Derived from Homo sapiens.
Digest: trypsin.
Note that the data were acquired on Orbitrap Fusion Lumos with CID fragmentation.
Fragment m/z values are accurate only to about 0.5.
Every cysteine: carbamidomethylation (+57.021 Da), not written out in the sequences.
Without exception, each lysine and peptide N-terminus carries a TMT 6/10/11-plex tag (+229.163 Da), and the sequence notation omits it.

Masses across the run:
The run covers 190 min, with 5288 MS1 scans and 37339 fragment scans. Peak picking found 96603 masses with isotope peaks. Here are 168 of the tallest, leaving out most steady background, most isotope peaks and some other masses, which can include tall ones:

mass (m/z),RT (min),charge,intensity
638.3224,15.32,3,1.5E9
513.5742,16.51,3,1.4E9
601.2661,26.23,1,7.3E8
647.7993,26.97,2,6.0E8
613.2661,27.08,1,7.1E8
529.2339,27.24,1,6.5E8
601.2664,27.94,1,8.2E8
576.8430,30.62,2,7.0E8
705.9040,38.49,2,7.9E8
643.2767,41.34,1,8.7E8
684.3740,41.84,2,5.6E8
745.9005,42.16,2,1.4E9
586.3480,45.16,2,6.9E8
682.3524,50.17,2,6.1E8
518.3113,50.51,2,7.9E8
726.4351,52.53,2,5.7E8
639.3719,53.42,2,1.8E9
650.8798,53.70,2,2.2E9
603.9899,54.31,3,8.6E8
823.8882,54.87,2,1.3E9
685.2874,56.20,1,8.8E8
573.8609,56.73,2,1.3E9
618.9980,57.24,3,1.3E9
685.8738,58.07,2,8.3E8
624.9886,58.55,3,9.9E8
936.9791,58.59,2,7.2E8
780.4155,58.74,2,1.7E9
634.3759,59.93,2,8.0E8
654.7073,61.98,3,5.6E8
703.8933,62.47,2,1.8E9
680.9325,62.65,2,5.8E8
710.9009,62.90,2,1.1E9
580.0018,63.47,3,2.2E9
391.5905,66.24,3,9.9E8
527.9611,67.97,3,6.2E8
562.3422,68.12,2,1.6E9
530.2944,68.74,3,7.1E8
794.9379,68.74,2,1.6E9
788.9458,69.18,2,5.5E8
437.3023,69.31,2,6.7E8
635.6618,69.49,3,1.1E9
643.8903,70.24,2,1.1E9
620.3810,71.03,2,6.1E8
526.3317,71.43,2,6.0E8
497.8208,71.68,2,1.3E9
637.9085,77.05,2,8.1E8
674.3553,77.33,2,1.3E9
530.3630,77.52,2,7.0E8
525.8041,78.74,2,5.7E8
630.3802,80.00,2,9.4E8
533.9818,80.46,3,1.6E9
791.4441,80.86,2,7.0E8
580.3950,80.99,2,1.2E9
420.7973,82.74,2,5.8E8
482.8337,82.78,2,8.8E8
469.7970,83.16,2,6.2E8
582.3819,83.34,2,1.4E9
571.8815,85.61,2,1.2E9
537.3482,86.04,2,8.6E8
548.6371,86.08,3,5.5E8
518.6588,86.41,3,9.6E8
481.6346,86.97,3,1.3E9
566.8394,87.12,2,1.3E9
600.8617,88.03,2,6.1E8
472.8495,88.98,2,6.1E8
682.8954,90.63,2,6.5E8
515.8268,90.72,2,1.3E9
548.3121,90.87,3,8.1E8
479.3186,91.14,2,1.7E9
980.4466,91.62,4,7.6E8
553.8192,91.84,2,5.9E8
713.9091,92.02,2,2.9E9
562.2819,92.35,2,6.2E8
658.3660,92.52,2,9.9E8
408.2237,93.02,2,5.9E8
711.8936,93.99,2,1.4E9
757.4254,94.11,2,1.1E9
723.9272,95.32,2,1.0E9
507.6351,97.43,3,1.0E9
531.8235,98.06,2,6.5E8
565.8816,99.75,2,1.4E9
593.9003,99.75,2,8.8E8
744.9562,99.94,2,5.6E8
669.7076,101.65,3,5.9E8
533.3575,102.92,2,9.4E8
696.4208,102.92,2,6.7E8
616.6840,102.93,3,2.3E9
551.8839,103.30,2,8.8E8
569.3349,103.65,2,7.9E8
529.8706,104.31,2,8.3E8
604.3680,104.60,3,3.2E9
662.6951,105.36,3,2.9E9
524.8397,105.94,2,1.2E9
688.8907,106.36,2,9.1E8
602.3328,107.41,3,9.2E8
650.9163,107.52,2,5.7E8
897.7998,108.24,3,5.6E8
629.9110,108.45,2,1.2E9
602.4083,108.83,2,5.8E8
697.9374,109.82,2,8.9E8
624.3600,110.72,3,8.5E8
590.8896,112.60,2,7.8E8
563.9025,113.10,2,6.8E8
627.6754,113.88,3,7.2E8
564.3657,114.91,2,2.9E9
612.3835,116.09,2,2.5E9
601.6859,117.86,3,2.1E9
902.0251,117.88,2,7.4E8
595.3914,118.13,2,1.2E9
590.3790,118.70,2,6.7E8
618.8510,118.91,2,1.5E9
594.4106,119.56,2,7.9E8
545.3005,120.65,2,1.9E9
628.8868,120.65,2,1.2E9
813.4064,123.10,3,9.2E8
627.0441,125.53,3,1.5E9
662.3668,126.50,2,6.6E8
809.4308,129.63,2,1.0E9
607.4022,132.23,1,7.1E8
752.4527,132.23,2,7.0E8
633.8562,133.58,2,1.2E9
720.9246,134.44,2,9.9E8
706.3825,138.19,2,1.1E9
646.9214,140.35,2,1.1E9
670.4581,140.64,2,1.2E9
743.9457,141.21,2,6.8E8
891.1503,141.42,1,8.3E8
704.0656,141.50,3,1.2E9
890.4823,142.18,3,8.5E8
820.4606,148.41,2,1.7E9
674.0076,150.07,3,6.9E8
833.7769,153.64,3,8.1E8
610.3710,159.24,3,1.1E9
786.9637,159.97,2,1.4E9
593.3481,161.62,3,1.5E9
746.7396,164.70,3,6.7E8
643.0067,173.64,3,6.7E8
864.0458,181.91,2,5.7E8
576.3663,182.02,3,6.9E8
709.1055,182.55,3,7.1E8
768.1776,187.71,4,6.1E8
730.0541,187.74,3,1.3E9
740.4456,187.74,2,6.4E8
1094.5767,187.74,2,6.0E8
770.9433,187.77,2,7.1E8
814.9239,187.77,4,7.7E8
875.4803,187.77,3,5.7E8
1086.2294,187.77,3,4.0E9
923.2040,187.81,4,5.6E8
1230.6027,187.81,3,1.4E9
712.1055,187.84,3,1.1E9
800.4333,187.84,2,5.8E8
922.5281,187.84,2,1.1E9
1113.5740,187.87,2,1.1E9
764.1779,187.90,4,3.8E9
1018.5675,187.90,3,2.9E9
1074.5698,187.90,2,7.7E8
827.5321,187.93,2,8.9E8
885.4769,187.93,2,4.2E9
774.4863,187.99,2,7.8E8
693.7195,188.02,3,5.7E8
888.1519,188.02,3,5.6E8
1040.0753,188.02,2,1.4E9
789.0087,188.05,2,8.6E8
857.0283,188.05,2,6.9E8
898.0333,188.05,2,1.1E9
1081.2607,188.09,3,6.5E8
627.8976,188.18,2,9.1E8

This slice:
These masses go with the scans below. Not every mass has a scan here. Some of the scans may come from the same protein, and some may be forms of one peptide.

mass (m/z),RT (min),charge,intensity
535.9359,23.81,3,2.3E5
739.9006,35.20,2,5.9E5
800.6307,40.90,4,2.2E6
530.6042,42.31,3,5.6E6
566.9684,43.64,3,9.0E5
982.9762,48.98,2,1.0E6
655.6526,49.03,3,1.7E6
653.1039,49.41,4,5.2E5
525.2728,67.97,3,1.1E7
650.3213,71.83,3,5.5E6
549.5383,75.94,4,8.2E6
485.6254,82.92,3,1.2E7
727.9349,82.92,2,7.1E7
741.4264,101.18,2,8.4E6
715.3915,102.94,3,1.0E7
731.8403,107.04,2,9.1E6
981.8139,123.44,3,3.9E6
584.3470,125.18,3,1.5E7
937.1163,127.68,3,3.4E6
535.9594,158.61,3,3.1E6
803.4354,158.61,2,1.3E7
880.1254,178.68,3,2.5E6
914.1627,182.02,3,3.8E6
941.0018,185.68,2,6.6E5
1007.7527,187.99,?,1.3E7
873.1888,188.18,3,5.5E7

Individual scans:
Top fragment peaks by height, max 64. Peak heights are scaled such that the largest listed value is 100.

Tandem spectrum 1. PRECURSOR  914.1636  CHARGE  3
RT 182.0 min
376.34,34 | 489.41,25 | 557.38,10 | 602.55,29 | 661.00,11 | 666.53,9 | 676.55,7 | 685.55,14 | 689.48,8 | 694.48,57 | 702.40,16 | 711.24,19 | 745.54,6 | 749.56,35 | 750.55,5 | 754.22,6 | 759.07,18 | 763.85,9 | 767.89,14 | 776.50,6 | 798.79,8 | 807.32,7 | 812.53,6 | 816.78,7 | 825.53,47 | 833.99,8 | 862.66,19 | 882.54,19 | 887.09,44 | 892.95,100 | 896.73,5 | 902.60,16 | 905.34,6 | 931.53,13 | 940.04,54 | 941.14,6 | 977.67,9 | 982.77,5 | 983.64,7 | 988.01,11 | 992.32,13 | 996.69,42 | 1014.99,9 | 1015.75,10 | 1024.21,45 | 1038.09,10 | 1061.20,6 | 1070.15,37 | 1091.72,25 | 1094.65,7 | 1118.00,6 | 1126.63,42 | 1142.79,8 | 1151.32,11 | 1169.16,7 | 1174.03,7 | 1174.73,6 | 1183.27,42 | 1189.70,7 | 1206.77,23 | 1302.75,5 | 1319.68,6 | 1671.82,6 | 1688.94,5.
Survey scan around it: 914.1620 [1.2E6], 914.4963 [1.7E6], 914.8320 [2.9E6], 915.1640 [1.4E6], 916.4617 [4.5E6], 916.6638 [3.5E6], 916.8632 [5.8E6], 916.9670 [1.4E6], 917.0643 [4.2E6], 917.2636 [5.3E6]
Assignment: IITHPNFNGN[Ammonia-loss]TLDNDIM[Oxidation]LIK
Confidence: tentative
Could also be: IITHPNFN[Ammonia-loss]GNTLDNDIM[Oxidation]LIK (doubtful)
The doubt is over which residue is modified.
Protein: Trypsin (P00761, Sus scrofa), a common contaminant, if the peptide is right
Annotation, assuming the first: 376.34 is y1+ | 489.41 is y2+ | 602.55 is y3+ | 749.56 is y4+ | 862.66 is y5+ | 977.67 is y6+ | 1091.72 is y7+ | 1206.77 is y8+ | 1319.68 is y9+ | 711.24 is y10++ | 1688.94 is y13+ | 1024.21 is y16++ | 557.38 is b3+ | 694.48 is b4+ | 661.00 is b10++ | 767.89 is b12++ | 825.53 is b13++ | 882.54 is b14++ | 940.04 is b15++ | 996.69 is b16++ | 1070.15 is b17++ | 1126.63 is b18++ | 1183.27 is b19++ | 1189.70 is y8-NH3+ | 1671.82 is y13-NH3+ | 676.55 is b4-H2O+ | 759.07 is b12-H2O++ | 1061.20 is b17-H2O++ | 666.53 is a4+

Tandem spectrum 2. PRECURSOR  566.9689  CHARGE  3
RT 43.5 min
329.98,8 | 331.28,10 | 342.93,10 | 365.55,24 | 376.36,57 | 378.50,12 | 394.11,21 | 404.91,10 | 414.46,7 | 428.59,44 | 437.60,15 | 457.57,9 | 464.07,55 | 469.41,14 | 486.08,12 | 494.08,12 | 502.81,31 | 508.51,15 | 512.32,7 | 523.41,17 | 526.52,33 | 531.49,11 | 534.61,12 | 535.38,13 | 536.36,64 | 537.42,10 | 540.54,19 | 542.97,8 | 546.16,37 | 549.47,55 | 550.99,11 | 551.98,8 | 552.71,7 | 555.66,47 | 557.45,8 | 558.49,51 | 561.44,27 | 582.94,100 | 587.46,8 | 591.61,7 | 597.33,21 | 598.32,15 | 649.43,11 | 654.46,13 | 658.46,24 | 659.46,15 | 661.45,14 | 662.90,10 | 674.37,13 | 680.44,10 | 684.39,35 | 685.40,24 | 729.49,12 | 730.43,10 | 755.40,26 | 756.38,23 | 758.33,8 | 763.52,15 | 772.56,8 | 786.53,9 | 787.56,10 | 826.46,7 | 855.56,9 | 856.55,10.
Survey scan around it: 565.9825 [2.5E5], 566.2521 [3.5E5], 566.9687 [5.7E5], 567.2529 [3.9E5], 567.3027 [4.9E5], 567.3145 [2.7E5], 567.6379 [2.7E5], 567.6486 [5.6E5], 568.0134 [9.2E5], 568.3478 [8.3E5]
Assignment: MLLAAGSAASGNNHR
Confidence: confident
Could also be: -
Protein: Transcription initiation factor TFIID subunit 1 (TAF1, P21675)
Annotation: 597.33 is y5+ | 684.39 is y6+ | 755.40 is y7+ | 378.50 is y7++ | 826.46 is y8+ | 587.46 is b3+ | 658.46 is b4+ | 729.49 is b5+ | 786.53 is b6+ | 508.51 is b9++ | 512.32 is y11-H2O++ | 855.56 is b7-H2O+ | 428.59 is b7-H2O++ | 464.07 is b8-H2O++

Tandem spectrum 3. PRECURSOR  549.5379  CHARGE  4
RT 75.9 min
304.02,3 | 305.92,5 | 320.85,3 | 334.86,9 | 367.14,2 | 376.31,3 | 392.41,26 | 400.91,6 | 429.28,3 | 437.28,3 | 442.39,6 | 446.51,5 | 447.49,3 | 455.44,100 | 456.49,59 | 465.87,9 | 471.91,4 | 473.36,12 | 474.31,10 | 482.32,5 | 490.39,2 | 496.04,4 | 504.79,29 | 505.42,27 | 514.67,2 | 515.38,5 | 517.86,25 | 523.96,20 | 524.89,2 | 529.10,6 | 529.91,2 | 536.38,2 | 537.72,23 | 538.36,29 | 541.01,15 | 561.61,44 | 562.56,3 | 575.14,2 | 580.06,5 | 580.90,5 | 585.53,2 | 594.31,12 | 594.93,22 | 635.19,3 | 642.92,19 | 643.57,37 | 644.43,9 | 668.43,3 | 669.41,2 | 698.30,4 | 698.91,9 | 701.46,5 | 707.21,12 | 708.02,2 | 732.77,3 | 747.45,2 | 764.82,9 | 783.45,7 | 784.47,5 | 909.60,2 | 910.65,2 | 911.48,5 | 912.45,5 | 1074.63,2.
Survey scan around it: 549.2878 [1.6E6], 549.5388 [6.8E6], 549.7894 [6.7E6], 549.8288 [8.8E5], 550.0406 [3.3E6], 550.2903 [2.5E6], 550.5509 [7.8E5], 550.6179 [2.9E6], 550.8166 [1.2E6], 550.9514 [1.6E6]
Assignment: HDWDQYLVPSDHPK
Confidence: confident
Could also be: -
Protein: Programmed cell death protein 7 (PDCD7, Q8N8D1)
Annotation: 376.31 is y1+ | 473.36 is y2+ | 909.60 is y6+ | 504.79 is y7++ | 561.61 is y8++ | 642.92 is y9++ | 707.21 is y10++ | 764.82 is y11++ | 367.14 is b1+ | 482.32 is b2+ | 668.43 is b3+ | 334.86 is b3++ | 783.45 is b4+ | 392.41 is b4++ | 911.48 is b5+ | 1074.63 is b6+ | 537.72 is b6++ | 594.31 is b7++ | 455.44 is y6++ or y2-H2O+

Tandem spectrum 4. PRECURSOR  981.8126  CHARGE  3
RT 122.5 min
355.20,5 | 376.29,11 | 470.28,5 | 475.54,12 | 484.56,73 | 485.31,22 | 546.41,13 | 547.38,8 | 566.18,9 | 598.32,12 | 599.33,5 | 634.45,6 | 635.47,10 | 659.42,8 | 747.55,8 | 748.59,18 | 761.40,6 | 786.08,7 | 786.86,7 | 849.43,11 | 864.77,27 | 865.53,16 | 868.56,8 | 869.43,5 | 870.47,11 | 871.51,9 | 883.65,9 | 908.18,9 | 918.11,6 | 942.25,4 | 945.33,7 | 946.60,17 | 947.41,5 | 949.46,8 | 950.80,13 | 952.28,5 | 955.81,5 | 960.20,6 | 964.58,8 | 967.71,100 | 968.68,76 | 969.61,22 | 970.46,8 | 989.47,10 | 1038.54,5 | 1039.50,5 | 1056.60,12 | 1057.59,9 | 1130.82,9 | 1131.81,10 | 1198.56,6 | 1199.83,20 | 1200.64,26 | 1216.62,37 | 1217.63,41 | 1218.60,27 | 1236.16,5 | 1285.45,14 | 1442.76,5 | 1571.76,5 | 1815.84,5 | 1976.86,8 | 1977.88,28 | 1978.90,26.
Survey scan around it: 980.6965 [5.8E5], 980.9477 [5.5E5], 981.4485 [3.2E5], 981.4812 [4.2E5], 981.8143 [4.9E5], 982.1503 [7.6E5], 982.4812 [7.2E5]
Assignment: ICYSDTSCPQEDQYPPNIAVK
Confidence: confident
Could also be: -
Protein: E3 SUMO-protein ligase PIAS4 (PIAS4, Q8N2W9)
Annotation: 376.29 is y1+ | 475.54 is y2+ | 546.41 is y3+ | 659.42 is y4+ | 870.47 is y6+ | 967.71 is y7+ | 484.56 is y7++ | 1130.82 is y8+ | 566.18 is y8++ | 864.77 is y13++ | 868.56 is b5+ | 1056.60 is b7+ | 1216.62 is b8+ | 786.08 is b11++ | 1976.86 is b14+ | 1199.83 is b18++ | 950.80 is y7-NH3+ | 1198.56 is b8-H2O+ | 869.43 is b5+ isotope | 968.68 is y7+ isotope | 1057.59 is b7+ isotope

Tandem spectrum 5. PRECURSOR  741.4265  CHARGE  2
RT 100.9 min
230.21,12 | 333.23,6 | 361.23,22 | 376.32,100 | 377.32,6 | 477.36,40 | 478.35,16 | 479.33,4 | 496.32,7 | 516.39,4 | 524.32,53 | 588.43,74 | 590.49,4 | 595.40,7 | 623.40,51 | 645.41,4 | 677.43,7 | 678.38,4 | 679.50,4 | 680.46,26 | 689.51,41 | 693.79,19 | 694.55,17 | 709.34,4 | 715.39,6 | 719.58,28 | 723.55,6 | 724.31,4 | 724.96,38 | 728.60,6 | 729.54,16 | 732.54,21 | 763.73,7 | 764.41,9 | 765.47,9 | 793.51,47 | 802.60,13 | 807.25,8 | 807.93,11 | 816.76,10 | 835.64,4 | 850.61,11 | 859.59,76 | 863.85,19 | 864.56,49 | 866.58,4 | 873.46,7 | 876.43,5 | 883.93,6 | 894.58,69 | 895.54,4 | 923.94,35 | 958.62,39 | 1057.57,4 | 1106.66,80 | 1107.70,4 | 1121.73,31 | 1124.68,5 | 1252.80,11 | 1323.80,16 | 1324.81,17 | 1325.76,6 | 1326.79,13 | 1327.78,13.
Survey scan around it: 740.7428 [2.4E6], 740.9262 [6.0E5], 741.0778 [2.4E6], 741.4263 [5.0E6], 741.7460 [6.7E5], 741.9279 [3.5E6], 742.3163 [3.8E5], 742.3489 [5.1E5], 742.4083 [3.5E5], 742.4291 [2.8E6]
Assignment: MYVGLTPDK
Confidence: confident
Could also be: -
Protein: DNA topoisomerase 3-alpha (TOP3A, Q13472)
Annotation: 376.32 is y1+ | 588.43 is y3+ | 689.51 is y4+ | 802.60 is y5+ | 859.59 is y6+ | 958.62 is y7+ | 1121.73 is y8+ | 361.23 is b1+ | 524.32 is b2+ | 623.40 is b3+ | 680.46 is b4+ | 793.51 is b5+ | 894.58 is b6+ | 1106.66 is b8+ | 876.43 is b6-H2O+ | 333.23 is a1+ | 496.32 is a2+ | 595.40 is a3+ | 866.58 is a6+ | 732.54 is precursor-H2O++ | 377.32 is y1+ isotope | 895.54 is b6+ isotope | 1107.70 is b8+ isotope

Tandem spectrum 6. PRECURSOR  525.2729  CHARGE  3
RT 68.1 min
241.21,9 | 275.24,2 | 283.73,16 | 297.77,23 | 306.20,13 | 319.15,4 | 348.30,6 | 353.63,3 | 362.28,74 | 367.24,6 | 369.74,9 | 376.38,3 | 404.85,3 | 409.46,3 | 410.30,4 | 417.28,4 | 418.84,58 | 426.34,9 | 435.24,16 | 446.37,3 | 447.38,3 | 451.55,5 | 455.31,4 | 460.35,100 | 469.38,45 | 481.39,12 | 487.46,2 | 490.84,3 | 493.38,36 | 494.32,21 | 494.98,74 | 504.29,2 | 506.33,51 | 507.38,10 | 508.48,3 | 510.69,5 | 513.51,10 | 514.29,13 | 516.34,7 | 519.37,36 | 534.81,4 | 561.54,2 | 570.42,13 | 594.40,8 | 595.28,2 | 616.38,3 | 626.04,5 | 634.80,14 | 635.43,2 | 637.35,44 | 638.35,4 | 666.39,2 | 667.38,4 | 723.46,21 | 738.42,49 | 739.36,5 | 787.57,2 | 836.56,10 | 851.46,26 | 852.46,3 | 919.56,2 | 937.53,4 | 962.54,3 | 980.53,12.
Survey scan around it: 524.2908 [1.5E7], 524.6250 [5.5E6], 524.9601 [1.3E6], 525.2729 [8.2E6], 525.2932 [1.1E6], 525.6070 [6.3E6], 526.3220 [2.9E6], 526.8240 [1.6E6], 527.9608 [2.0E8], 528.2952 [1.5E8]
Assignment: HNLELTMAEMR
Confidence: confident
Could also be: -
Protein: MYND-type zinc finger-containing chromatin reader ZMYND8 (ZMYND8, Q9ULU4)
Annotation: 306.20 is y2+ | 435.24 is y3+ | 506.33 is y4+ | 637.35 is y5+ | 319.15 is y5++ | 738.42 is y6+ | 369.74 is y6++ | 851.46 is y7+ | 426.34 is y7++ | 980.53 is y8+ | 490.84 is y8++ | 367.24 is b1+ | 481.39 is b2+ | 241.21 is b2++ | 594.40 is b3+ | 297.77 is b3++ | 723.46 is b4+ | 362.28 is b4++ | 836.56 is b5+ | 418.84 is b5++ | 937.53 is b6+ | 469.38 is b6++ | 534.81 is b7++ | 570.42 is b8++ | 634.80 is b9++ | 962.54 is y8-H2O+ | 919.56 is b6-H2O+ | 460.35 is b6-H2O++ | 519.37 is precursor-H2O+++ | 507.38 is y4+ isotope | 595.28 is b3+ isotope | 638.35 is y5+ isotope | 739.36 is y6+ isotope | 852.46 is y7+ isotope

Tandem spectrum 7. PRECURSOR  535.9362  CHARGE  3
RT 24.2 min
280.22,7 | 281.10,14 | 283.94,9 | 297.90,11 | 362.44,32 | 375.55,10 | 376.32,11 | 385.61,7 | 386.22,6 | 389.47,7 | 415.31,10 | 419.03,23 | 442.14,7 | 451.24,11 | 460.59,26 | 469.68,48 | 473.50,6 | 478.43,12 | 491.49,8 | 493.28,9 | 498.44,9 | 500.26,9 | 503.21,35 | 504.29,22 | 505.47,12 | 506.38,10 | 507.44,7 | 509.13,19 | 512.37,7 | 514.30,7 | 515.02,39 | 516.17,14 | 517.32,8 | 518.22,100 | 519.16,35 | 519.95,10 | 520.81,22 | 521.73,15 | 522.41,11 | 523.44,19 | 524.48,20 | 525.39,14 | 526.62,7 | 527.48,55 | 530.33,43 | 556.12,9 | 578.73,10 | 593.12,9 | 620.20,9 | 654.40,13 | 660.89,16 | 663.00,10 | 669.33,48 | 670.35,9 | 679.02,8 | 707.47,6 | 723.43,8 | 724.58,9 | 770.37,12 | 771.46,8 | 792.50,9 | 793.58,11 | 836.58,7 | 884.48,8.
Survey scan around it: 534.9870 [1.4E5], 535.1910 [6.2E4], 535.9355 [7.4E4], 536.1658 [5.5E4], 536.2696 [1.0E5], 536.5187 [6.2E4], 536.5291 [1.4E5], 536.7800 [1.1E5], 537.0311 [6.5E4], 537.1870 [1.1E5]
Relative to scan 6, this peptide measures about 31.99 Da heavier. Recurring here: scan 6's b3++, b4+, b4++, b5+, b5++ and b6++. Moved by the same mass, divided by the ion's charge: scan 6's y5+ to 669.33, y6+ to 770.37, y6++ to 385.61, y7++ to 442.14.
Assignment: HNLELTM[Oxidation]AEM[Oxidation]R
Confidence: confident
Could also be: -
Protein: MYND-type zinc finger-containing chromatin reader ZMYND8 (ZMYND8, Q9ULU4)
Annotation: 451.24 is y3+ | 522.41 is y4+ | 669.33 is y5+ | 770.37 is y6+ | 385.61 is y6++ | 442.14 is y7++ | 297.90 is b3++ | 723.43 is b4+ | 362.44 is b4++ | 836.58 is b5+ | 419.03 is b5++ | 469.68 is b6++ | 578.73 is b8++ | 707.47 is b10-H2O++ | 530.33 is precursor-H2O+++ | 670.35 is y5+ isotope

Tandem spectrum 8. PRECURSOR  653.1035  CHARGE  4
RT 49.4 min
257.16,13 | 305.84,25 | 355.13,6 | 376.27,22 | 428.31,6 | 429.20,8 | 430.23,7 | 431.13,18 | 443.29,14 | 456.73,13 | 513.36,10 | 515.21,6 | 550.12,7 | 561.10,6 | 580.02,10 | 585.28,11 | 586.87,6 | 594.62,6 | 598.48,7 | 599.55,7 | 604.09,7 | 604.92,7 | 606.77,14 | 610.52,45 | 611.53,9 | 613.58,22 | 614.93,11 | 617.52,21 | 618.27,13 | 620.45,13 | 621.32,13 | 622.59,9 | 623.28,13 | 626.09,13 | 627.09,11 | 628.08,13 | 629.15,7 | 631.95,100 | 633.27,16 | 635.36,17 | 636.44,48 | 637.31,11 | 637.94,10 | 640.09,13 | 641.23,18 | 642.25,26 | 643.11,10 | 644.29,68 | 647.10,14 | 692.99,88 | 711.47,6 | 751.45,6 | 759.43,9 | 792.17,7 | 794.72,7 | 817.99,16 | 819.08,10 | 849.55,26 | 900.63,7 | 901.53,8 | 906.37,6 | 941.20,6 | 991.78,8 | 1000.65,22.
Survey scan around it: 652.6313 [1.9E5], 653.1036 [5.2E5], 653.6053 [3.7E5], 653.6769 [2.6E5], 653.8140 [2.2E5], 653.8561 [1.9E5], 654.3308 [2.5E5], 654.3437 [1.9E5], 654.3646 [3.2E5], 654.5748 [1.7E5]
Assignment: GTRPEDSSVLIPTDNSTPHK
Confidence: confident
Could also be: -
Protein: Isoform 2 of Transcription elongation factor SPT6 (SUPT6H, Q7KZ85-2) (or a close relative)
Annotation: 376.27 is y1+ | 513.36 is y2+ | 257.16 is y2++ | 610.52 is y3+ | 305.84 is y3++ | 711.47 is y4+ | 641.23 is b4+ | 443.29 is b6++ | 580.02 is b9++ | 636.44 is b10++ | 692.99 is b11++ | 792.17 is b13++ | 849.55 is b14++ | 906.37 is b15++ | 1000.65 is b17++ | 623.28 is b4-H2O+ | 611.53 is y3+ isotope

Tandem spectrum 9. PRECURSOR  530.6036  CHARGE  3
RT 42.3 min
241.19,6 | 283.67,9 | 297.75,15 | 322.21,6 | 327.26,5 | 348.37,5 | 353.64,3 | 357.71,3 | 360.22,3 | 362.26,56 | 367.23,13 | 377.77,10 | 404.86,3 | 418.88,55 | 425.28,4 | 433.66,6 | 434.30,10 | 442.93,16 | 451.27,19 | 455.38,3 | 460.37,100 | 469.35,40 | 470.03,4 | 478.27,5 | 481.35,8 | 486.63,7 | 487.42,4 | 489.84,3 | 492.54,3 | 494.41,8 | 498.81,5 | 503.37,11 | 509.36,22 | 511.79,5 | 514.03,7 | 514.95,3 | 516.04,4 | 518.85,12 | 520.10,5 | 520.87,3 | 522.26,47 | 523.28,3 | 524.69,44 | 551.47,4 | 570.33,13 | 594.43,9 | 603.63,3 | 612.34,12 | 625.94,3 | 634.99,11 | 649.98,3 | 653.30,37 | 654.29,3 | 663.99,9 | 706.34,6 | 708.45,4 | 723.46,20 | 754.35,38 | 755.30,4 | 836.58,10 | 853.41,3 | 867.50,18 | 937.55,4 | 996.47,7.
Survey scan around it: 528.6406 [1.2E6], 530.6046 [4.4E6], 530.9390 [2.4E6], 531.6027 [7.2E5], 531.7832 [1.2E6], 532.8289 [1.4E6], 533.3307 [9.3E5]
Compared with scan 7, the neutral mass is about 16.00 Da lighter. The peaks in common include scan 7's b3++, b4+, b4++, b5+, b5++, b6++, y3+ and y4+. Shifted by that mass, divided by the ion's charge: scan 7's b8++ to 570.33, y5+ to 653.30, y6+ to 754.35, y6++ to 377.77, y7++ to 434.30.
Assignment: HNLELTMAEM[Oxidation]R
Confidence: confident
Could also be: -
Protein: MYND-type zinc finger-containing chromatin reader ZMYND8 (ZMYND8, Q9ULU4)
Annotation: 322.21 is y2+ | 451.27 is y3+ | 522.26 is y4+ | 653.30 is y5+ | 327.26 is y5++ | 754.35 is y6+ | 377.77 is y6++ | 867.50 is y7+ | 434.30 is y7++ | 996.47 is y8+ | 498.81 is y8++ | 612.34 is y10++ | 367.23 is b1+ | 481.35 is b2+ | 241.19 is b2++ | 594.43 is b3+ | 297.75 is b3++ | 723.46 is b4+ | 362.26 is b4++ | 836.58 is b5+ | 418.88 is b5++ | 937.55 is b6+ | 469.35 is b6++ | 570.33 is b8++ | 634.99 is b9++ | 708.45 is b10++ | 460.37 is b6-H2O++ | 524.69 is precursor-H2O+++ | 523.28 is y4+ isotope | 654.29 is y5+ isotope | 755.30 is y6+ isotope

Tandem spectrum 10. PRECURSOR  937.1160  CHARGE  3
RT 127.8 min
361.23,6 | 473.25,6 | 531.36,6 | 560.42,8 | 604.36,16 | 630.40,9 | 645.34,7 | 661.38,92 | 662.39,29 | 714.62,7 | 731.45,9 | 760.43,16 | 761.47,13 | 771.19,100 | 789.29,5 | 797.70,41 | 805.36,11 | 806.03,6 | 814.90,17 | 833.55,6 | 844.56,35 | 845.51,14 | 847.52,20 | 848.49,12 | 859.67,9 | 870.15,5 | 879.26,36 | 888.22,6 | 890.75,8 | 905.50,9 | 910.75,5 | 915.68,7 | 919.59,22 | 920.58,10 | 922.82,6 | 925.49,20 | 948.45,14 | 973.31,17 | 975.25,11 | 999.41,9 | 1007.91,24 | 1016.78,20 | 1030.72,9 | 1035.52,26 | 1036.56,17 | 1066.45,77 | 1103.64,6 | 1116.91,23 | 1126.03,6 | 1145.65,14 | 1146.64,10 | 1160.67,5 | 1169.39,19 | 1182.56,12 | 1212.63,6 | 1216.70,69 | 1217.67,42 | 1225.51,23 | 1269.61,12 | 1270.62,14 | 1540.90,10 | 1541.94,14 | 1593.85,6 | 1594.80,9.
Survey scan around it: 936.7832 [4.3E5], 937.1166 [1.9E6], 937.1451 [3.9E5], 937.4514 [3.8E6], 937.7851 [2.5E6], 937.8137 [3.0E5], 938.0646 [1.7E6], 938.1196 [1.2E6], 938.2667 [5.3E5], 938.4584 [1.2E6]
Assignment: EGDVTIGEDAPNLSFSTSVGNEDAR
Confidence: confident
Could also be: -
Protein: Serologically defined colon cancer antigen 8 (SDCCAG8, Q86SQ7)
Annotation: 361.23 is y3+ | 604.36 is y5+ | 661.38 is y6+ | 760.43 is y7+ | 847.52 is y8+ | 948.45 is y9+ | 1035.52 is y10+ | 1182.56 is y11+ | 1269.61 is y12+ | 1593.85 is y15+ | 797.70 is y15++ | 890.75 is y17++ | 531.36 is b3+ | 630.40 is b4+ | 731.45 is b5+ | 844.56 is b6+ | 1030.72 is b8+ | 1145.65 is b9+ | 1216.70 is b10+ | 714.62 is b12++ | 1540.90 is b13+ | 771.19 is b13++ | 814.90 is b14++ | 888.22 is b15++ | 1103.64 is b20++ | 1160.67 is b21++ | 1225.51 is b22++ | 473.25 is y4-NH3+ | 879.26 is b15-H2O++ | 973.31 is b17-H2O++ | 1016.78 is b18-H2O++ | 1066.45 is b19-H2O++ | 662.39 is y6+ isotope | 845.51 is b6+ isotope | 848.49 is y8+ isotope | 1036.56 is y10+ isotope | 1146.64 is b9+ isotope | 1217.67 is b10+ isotope

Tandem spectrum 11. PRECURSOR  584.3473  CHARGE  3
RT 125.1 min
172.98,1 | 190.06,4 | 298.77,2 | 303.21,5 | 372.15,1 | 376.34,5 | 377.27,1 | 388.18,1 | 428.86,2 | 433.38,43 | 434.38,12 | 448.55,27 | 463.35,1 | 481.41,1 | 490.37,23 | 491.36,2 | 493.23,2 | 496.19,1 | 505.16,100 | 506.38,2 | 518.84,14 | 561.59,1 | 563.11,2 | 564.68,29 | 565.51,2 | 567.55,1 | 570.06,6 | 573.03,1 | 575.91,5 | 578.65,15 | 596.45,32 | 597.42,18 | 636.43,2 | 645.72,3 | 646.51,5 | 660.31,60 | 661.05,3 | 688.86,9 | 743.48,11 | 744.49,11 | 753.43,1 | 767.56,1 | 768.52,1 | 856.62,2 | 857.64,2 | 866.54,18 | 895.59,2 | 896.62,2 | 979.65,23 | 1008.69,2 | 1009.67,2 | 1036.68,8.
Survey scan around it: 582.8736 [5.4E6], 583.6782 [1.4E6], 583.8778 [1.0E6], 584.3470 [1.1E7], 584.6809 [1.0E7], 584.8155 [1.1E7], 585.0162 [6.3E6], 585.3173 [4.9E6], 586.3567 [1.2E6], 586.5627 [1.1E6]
Assignment: HLSSLQLFYGK
Confidence: confident
Could also be: -
Protein: Sodium channel modifier 1 (SCNM1, Q9BWG6)
Annotation: 376.34 is y1+ | 433.38 is y2+ | 596.45 is y3+ | 743.48 is y4+ | 856.62 is y5+ | 493.23 is y6++ | 767.56 is b5+ | 895.59 is b6+ | 448.55 is b6++ | 1008.69 is b7+ | 505.16 is b7++ | 660.31 is b9++ | 688.86 is b10++ | 377.27 is y1+ isotope | 434.38 is y2+ isotope

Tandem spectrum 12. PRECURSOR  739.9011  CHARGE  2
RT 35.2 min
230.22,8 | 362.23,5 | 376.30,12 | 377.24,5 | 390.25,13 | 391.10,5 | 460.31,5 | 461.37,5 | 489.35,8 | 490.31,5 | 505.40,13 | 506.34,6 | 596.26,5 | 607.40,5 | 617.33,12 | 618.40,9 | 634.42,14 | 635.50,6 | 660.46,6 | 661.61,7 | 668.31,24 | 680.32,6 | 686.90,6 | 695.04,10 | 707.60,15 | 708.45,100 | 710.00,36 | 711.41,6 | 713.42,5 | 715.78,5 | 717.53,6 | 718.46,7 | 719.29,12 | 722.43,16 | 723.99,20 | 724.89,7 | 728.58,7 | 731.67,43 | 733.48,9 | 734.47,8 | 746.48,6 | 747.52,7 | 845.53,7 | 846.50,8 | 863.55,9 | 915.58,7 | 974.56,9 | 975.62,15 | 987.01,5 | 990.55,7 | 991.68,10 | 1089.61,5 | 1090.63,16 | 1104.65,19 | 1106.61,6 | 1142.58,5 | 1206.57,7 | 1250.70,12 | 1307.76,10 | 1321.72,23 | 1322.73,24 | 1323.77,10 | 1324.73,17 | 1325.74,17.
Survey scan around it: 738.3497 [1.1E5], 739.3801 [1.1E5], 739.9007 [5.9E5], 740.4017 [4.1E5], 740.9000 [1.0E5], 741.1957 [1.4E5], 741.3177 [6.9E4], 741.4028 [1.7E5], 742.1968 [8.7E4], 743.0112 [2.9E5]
Assignment: CVQEVEEK
Confidence: confident
Could also be: -
Protein: Programmed cell death protein 7 (PDCD7, Q8N8D1)
Annotation: 376.30 is y1+ | 505.40 is y2+ | 634.42 is y3+ | 733.48 is y4+ | 990.55 is y6+ | 1089.61 is y7+ | 390.25 is b1+ | 489.35 is b2+ | 617.33 is b3+ | 746.48 is b4+ | 974.56 is b6+ | 362.23 is a1+ | 718.46 is a4+ | 391.10 is b1+ isotope | 635.50 is y3+ isotope

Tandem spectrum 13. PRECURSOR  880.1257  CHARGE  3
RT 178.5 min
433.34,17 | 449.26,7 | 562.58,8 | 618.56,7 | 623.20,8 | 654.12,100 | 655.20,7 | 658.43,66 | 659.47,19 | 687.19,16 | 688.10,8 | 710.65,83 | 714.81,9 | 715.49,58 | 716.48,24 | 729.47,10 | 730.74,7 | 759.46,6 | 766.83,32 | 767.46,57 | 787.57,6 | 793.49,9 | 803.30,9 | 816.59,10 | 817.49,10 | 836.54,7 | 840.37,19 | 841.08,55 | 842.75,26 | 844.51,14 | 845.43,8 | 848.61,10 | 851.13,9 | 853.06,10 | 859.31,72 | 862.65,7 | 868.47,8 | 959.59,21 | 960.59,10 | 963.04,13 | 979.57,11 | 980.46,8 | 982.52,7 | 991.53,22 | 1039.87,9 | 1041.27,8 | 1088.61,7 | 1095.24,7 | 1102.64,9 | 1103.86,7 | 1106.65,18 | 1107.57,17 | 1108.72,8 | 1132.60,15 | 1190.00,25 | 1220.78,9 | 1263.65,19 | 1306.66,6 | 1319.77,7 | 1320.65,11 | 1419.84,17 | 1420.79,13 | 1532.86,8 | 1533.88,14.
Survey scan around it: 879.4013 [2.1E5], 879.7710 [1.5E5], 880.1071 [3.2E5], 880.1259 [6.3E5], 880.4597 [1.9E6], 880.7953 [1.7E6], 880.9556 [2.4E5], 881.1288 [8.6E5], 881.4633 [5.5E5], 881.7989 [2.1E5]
Assignment: TCDPLYQQALLFDEGPQGK
Confidence: confident
Could also be: -
Protein: Regulating synaptic membrane exocytosis protein 3 (RIMS3, Q9UJD0)
Annotation: 433.34 is y2+ | 658.43 is y4+ | 715.49 is y5+ | 844.51 is y6+ | 959.59 is y7+ | 1106.65 is y8+ | 816.59 is b5+ | 979.57 is b6+ | 1306.66 is b9+ | 654.12 is b9++ | 1419.84 is b10+ | 710.65 is b10++ | 1532.86 is b11+ | 840.37 is b12++ | 1039.87 is b16++ | 1088.61 is y8-H2O+ | 766.83 is b11++ or y12++ | 659.47 is y4+ isotope | 716.48 is y5+ isotope | 845.43 is y6+ isotope | 960.59 is y7+ isotope | 980.46 is b6+ isotope | 1420.79 is b10+ isotope

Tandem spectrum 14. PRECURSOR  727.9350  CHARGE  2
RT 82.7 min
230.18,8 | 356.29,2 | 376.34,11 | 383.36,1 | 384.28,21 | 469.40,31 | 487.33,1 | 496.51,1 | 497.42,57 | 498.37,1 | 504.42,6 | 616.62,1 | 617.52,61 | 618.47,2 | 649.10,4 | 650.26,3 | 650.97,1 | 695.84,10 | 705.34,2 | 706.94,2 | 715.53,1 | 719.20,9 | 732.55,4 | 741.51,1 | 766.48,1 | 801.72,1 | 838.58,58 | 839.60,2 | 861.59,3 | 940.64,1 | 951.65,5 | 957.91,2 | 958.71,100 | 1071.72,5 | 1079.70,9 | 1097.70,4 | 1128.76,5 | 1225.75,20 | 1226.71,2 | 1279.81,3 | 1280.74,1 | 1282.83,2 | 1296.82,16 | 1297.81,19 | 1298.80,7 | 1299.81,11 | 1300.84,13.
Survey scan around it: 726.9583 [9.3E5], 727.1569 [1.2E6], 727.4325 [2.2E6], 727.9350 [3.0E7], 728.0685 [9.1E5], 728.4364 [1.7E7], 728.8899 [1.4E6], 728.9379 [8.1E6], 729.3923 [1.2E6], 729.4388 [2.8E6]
Assignment: PGLPEDLQK
Confidence: confident
Could also be: -
Protein: Protein CMSS1 (CMSS1, Q9BQ75)
Annotation: 376.34 is y1+ | 504.42 is y2+ | 617.52 is y3+ | 732.55 is y4+ | 861.59 is y5+ | 958.71 is y6+ | 1071.72 is y7+ | 1128.76 is y8+ | 384.28 is b2+ | 497.42 is b3+ | 838.58 is b6+ | 951.65 is b7+ | 1079.70 is b8+ | 940.64 is y6-H2O+ | 356.29 is a2+ | 469.40 is a3+ | 719.20 is precursor-H2O++ | 498.37 is b3+ isotope | 618.47 is y3+ isotope | 839.60 is b6+ isotope

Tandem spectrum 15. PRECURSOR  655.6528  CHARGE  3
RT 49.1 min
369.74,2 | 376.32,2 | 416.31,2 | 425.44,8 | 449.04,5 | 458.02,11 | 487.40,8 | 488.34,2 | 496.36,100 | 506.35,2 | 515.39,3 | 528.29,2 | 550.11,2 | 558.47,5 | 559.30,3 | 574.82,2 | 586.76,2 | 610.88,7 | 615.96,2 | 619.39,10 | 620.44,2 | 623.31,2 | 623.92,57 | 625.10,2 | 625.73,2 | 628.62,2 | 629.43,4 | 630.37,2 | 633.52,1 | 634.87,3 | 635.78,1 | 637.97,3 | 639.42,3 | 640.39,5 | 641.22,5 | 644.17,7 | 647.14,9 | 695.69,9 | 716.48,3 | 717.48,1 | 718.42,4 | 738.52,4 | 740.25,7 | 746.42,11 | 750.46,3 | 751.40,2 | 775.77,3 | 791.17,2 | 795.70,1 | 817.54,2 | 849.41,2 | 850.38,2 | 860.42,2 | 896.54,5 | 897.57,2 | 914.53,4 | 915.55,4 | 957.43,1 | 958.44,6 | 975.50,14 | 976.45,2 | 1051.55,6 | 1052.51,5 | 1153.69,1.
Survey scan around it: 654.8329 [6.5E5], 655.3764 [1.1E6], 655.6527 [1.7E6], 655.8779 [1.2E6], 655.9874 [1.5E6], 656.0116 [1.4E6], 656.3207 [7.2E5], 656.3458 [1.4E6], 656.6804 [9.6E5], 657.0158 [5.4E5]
Assignment: M[Oxidation]DEEVSDPTSAAAQLR
Confidence: fairly confident
Could also be: -
Protein: UV-stimulated scaffold protein A (UVSSA, Q2YD98)
Annotation: 487.40 is y4+ | 558.47 is y5+ | 629.43 is y6+ | 716.48 is y7+ | 914.53 is y9+ | 458.02 is y9++ | 515.39 is y10++ | 750.46 is b4+ | 849.41 is b5+ | 1051.55 is b7+ | 574.82 is b8++ | 695.69 is b11-H2O++ | 488.34 is y4+ isotope | 630.37 is y6+ isotope | 717.48 is y7+ isotope | 850.38 is b5+ isotope | 1052.51 is b7+ isotope

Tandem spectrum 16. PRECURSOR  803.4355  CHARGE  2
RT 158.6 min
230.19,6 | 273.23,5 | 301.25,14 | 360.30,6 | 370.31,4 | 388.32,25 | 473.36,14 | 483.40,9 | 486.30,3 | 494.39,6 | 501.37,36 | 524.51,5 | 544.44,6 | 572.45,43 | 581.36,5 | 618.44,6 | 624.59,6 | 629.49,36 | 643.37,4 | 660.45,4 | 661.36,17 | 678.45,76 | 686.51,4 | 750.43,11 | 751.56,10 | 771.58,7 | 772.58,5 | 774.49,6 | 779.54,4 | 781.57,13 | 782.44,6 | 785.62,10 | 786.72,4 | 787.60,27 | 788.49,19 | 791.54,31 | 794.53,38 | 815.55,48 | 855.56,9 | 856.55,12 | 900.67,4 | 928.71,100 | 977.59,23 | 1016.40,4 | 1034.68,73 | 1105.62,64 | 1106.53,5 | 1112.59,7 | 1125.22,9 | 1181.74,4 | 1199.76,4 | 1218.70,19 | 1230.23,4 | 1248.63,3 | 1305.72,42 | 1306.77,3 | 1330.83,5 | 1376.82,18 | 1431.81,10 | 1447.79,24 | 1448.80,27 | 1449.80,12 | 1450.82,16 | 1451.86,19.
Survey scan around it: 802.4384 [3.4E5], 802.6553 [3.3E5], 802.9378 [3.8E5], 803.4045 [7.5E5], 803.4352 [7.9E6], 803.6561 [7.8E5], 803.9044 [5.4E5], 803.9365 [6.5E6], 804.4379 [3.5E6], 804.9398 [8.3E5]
Assignment: ASLAGWLPSSMTR
Confidence: confident
Could also be: -
Protein: Transcription initiation factor TFIID subunit 1 (TAF1, P21675)
Annotation: 494.39 is y4+ | 581.36 is y5+ | 678.45 is y6+ | 791.54 is y7+ | 977.59 is y8+ | 1034.68 is y9+ | 1105.62 is y10+ | 1218.70 is y11+ | 1305.72 is y12+ | 301.25 is b1+ | 388.32 is b2+ | 501.37 is b3+ | 572.45 is b4+ | 629.49 is b5+ | 815.55 is b6+ | 928.71 is b7+ | 1112.59 is b9+ | 1199.76 is b10+ | 1330.83 is b11+ | 1431.81 is b12+ | 660.45 is y6-H2O+ | 661.36 is y6-NH3+ | 774.49 is y7-NH3+ | 370.31 is b2-H2O+ | 483.40 is b3-H2O+ | 1181.74 is b10-H2O+ | 273.23 is a1+ | 360.30 is a2+ | 473.36 is a3+ | 544.44 is a4+ | 900.67 is a7+ | 794.53 is precursor-H2O++ | 1106.53 is y10+ isotope | 1306.77 is y12+ isotope

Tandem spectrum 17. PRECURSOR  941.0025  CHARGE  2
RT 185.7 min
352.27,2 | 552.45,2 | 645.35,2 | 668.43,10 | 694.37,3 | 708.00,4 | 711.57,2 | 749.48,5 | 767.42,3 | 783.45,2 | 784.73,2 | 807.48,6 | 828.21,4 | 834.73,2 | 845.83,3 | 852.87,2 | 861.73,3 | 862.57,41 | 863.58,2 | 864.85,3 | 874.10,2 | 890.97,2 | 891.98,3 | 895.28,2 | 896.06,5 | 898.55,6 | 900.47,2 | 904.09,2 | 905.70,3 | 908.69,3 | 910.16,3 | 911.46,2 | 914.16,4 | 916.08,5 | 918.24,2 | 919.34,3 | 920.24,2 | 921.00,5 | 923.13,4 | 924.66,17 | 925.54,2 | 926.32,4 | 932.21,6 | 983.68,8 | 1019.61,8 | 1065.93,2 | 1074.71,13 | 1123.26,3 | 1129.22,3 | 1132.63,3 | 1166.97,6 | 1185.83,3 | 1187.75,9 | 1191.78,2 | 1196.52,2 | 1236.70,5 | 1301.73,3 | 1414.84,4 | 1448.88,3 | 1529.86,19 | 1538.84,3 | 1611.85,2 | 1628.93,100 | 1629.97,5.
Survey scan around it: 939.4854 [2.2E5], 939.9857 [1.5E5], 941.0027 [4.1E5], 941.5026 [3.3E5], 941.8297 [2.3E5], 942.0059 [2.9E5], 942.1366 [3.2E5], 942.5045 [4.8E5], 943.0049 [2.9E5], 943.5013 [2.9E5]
Assignment: IYNEIPDINLDVPH
Confidence: confident
Could also be: -
Protein: Programmed cell death protein 4 (PDCD4, Q53EL6)
Annotation: 352.27 is y3+ | 694.37 is y6+ | 807.48 is y7+ | 1019.61 is y9+ | 1132.63 is y10+ | 1538.84 is y13+ | 749.48 is b4+ | 862.57 is b5+ | 1074.71 is b7+ | 1187.75 is b8+ | 1301.73 is b9+ | 1414.84 is b10+ | 1529.86 is b11+ | 1628.93 is b12+ | 1611.85 is b12-NH3+ | 932.21 is precursor-H2O++ | 863.58 is b5+ isotope | 1629.97 is b12+ isotope

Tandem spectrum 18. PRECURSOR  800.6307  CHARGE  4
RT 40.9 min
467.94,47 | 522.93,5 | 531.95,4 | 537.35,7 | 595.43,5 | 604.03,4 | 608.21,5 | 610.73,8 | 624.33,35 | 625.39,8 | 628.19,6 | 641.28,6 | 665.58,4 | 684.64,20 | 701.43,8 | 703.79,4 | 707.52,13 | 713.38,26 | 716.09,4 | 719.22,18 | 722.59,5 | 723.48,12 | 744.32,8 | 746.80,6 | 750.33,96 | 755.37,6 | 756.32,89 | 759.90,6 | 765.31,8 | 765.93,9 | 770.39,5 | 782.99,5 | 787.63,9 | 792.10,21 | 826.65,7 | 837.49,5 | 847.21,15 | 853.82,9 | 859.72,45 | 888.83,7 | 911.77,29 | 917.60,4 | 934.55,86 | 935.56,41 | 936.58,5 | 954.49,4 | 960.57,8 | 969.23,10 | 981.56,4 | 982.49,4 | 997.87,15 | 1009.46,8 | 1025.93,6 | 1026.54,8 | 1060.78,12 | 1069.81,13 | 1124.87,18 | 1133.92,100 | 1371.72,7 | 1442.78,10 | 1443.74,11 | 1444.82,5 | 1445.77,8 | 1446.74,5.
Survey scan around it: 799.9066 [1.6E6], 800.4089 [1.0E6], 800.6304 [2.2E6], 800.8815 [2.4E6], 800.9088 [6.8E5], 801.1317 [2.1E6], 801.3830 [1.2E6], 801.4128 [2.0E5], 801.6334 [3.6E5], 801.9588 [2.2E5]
Assignment: EHANDQQHIQVYEN[Deamidated]GGSQPNVSSQFR
Confidence: tentative
Could also be: EHAN[Deamidated]DQQHIQVYENGGSQPNVSSQFR (doubtful); EHANDQQHIQ[Deamidated]VYENGGSQPNVSSQFR (doubtful); EHANDQQ[Deamidated]HIQVYENGGSQPNVSSQFR (doubtful)
The doubt is over which residue is modified.
Protein: Testis-expressed protein 10 (TEX10, Q9NXF1), if the peptide is right
Annotation, assuming the first: 537.35 is y4+ | 624.33 is y5+ | 723.48 is y6+ | 837.49 is y7+ | 934.55 is y8+ | 467.94 is y8++ | 531.95 is y9++ | 604.03 is y11++ | 716.09 is b10++ | 765.31 is b11++ | 847.21 is b12++ | 911.77 is b13++ | 969.23 is b14++ | 997.87 is b15++ | 1025.93 is b16++ | 684.64 is b16+++ | 1069.81 is b17++ | 1133.92 is b18++ | 756.32 is b18+++ | 859.72 is b21+++ | 1060.78 is b17-H2O++ | 1124.87 is b18-H2O++ | 625.39 is y5+ isotope | 935.56 is y8+ isotope

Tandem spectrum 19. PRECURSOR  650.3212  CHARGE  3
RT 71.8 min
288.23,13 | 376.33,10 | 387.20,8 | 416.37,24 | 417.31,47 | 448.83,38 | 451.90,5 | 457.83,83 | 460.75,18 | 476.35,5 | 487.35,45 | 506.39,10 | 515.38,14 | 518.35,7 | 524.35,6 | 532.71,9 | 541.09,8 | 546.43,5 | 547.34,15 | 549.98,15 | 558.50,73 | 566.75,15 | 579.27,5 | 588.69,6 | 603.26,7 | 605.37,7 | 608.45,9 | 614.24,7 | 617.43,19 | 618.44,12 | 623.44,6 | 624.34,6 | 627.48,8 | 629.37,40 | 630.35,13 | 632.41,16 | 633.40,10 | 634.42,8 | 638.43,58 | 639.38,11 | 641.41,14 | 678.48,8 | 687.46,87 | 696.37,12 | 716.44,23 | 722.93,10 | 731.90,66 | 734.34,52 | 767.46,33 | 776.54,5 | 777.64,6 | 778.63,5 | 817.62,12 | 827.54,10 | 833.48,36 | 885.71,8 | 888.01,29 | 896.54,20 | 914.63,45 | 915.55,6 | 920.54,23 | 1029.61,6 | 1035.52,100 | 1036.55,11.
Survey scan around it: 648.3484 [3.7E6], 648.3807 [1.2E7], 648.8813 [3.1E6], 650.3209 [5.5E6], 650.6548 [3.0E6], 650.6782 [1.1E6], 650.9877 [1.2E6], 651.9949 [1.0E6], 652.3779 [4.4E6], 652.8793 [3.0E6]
Compared with scan 15, this peptide measures about 15.99 Da lighter. Shared peaks include that scan's y4+, y5+, y6+, y7+, y9+, y9++ and y10++. Shifted by that mass, divided by the ion's charge: scan 15's b4+ to 734.34, b5+ to 833.48, b7+ to 1035.52, b8++ to 566.75.
Assignment: MDEEVSDPTSAAAQLR
Confidence: confident
Could also be: -
Protein: UV-stimulated scaffold protein A (UVSSA, Q2YD98)
Annotation: 288.23 is y2+ | 416.37 is y3+ | 487.35 is y4+ | 558.50 is y5+ | 629.37 is y6+ | 716.44 is y7+ | 817.62 is y8+ | 914.63 is y9+ | 457.83 is y9++ | 1029.61 is y10+ | 515.38 is y10++ | 476.35 is b2+ | 605.37 is b3+ | 734.34 is b4+ | 833.48 is b5+ | 920.54 is b6+ | 1035.52 is b7+ | 566.75 is b8++ | 617.43 is b9++ | 696.37 is b11++ | 731.90 is b12++ | 767.46 is b13++ | 888.01 is b15++ | 896.54 is y9-H2O+ | 506.39 is y10-H2O++ | 549.98 is y11-H2O++ | 687.46 is b11-H2O++ | 722.93 is b12-H2O++ | 608.45 is y12++ or b9-H2O++ | 630.35 is y6+ isotope | 915.55 is y9+ isotope | 1036.55 is b7+ isotope

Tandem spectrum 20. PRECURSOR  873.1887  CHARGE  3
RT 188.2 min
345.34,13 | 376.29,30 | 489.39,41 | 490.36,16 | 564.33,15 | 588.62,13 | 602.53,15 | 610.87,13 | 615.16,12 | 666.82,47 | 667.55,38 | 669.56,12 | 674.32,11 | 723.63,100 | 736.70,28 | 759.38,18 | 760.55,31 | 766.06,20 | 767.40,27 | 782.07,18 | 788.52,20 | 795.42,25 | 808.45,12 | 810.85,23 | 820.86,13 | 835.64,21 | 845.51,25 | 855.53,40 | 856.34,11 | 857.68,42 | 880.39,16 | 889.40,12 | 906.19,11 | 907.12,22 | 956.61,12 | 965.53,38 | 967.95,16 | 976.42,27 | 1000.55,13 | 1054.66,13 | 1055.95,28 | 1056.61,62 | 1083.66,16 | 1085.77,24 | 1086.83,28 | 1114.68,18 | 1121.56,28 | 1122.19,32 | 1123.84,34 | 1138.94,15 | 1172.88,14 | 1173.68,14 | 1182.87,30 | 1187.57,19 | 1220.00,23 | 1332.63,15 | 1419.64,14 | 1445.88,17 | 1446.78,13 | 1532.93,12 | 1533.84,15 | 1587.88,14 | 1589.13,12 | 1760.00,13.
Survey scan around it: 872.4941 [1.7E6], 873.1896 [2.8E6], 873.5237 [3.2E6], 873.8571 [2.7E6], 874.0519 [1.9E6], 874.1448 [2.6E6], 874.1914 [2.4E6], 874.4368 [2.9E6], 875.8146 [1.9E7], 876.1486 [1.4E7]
Assignment: TDLLSSLEMILSPTVVSILK
Confidence: confident
Could also be: -
Protein: Kinesin-like protein KIF11 (KIF11, P52732)
Annotation: 376.29 is y1+ | 489.39 is y2+ | 602.53 is y3+ | 345.34 is y4++ | 788.52 is y5+ | 1085.77 is y8+ | 1172.88 is y9+ | 1086.83 is y18++ | 759.38 is b5+ | 1332.63 is b10+ | 666.82 is b10++ | 1445.88 is b11+ | 723.63 is b11++ | 1532.93 is b12+ | 767.40 is b12++ | 965.53 is b16++ | 1121.56 is b19++ | 490.36 is y2+ isotope | 1446.78 is b11+ isotope

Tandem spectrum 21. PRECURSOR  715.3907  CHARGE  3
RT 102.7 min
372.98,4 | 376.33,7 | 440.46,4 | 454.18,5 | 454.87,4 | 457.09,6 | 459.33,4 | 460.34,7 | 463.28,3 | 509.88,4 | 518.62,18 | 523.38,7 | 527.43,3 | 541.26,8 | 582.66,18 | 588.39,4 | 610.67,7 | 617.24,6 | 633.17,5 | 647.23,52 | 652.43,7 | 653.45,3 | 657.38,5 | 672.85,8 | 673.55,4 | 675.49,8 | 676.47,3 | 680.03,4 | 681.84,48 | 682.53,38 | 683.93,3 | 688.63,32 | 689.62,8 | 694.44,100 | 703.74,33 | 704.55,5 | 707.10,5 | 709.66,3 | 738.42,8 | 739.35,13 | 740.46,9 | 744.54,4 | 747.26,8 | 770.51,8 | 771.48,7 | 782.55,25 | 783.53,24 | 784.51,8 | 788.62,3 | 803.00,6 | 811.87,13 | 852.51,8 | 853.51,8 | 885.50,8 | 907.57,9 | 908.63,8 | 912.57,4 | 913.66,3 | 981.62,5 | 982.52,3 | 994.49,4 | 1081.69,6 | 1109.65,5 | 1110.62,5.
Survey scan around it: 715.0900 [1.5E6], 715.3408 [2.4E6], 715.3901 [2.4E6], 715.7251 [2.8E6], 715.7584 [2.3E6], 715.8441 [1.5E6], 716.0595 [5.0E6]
Assignment: LQWLHQQELSEM[Oxidation]K
Confidence: confident
Could also be: -
Protein: MYND-type zinc finger-containing chromatin reader ZMYND8 (ZMYND8, Q9ULU4)
Annotation: 376.33 is y1+ | 523.38 is y2+ | 652.43 is y3+ | 739.35 is y4+ | 852.51 is y5+ | 981.62 is y6+ | 1109.65 is y7+ | 744.54 is y10++ | 657.38 is b3+ | 770.51 is b4+ | 907.57 is b5+ | 518.62 is b6++ | 582.66 is b7++ | 647.23 is b8++ | 703.74 is b9++ | 747.26 is b10++ | 811.87 is b11++ | 694.44 is b9-H2O++ | 653.45 is y3+ isotope | 982.52 is y6+ isotope

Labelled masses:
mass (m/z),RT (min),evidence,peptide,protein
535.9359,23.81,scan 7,HNLELTM[Oxidation]AEM[Oxidation]R,ZMYND8
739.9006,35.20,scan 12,CVQEVEEK,PDCD7
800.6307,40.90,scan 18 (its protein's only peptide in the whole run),EHANDQQHIQVYEN[Deamidated]GGSQPNVSSQFR (only a guess),"TEX10, if the peptide is right (rests on one peptide)"
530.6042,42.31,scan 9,HNLELTMAEM[Oxidation]R,ZMYND8
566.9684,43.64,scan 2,MLLAAGSAASGNNHR,TAF1
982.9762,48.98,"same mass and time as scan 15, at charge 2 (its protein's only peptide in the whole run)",M[Oxidation]DEEVSDPTSAAAQLR,UVSSA (rests on one peptide)
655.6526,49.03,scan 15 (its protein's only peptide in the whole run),M[Oxidation]DEEVSDPTSAAAQLR,UVSSA (rests on one peptide)
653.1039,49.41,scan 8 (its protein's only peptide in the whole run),GTRPEDSSVLIPTDNSTPHK,SUPT6H (or a close relative) (rests on one peptide)
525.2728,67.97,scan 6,HNLELTMAEMR,ZMYND8
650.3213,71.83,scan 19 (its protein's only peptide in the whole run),MDEEVSDPTSAAAQLR,UVSSA (rests on one peptide)
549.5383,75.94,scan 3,HDWDQYLVPSDHPK,PDCD7
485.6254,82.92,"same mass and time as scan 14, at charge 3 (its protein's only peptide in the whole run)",PGLPEDLQK,CMSS1 (rests on one peptide)
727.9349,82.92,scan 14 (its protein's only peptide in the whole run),PGLPEDLQK,CMSS1 (rests on one peptide)
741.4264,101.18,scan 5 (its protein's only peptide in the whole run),MYVGLTPDK,TOP3A (rests on one peptide)
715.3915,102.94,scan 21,LQWLHQQELSEM[Oxidation]K,ZMYND8
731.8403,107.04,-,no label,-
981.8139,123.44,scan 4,ICYSDTSCPQEDQYPPNIAVK,PIAS4
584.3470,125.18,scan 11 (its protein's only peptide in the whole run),HLSSLQLFYGK,SCNM1 (rests on one peptide)
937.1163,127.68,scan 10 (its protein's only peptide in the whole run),EGDVTIGEDAPNLSFSTSVGNEDAR,SDCCAG8 (rests on one peptide)
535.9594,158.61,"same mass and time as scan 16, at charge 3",ASLAGWLPSSMTR,TAF1
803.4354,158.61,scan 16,ASLAGWLPSSMTR,TAF1
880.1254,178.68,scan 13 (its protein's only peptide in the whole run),TCDPLYQQALLFDEGPQGK,RIMS3 (rests on one peptide)
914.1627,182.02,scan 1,IITHPNFNGN[Ammonia-loss]TLDNDIM[Oxidation]LIK (uncertain),"Trypsin (P00761) of Sus scrofa, a contaminant, if the peptide is right"
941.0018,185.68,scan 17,IYNEIPDINLDVPH,PDCD4
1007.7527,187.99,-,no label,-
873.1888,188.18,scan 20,TDLLSSLEMILSPTVVSILK,KIF11

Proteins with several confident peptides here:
- Scans 2 and 16: 2 peptides of Transcription initiation factor TFIID subunit 1 (TAF1, P21675). These scans cover residues 452-464 and 1153-1167 of its 1893 residues.
- Scans 3 and 12: 2 peptides of Programmed cell death protein 7 (PDCD7, Q8N8D1). These scans cover residues 281-288 and 446-459 of its 485 residues.
- Scans 6, 7, 9 and 21: 2 peptides of MYND-type zinc finger-containing chromatin reader ZMYND8 (ZMYND8, Q9ULU4). These scans cover residues 970-993 of its 1186 residues.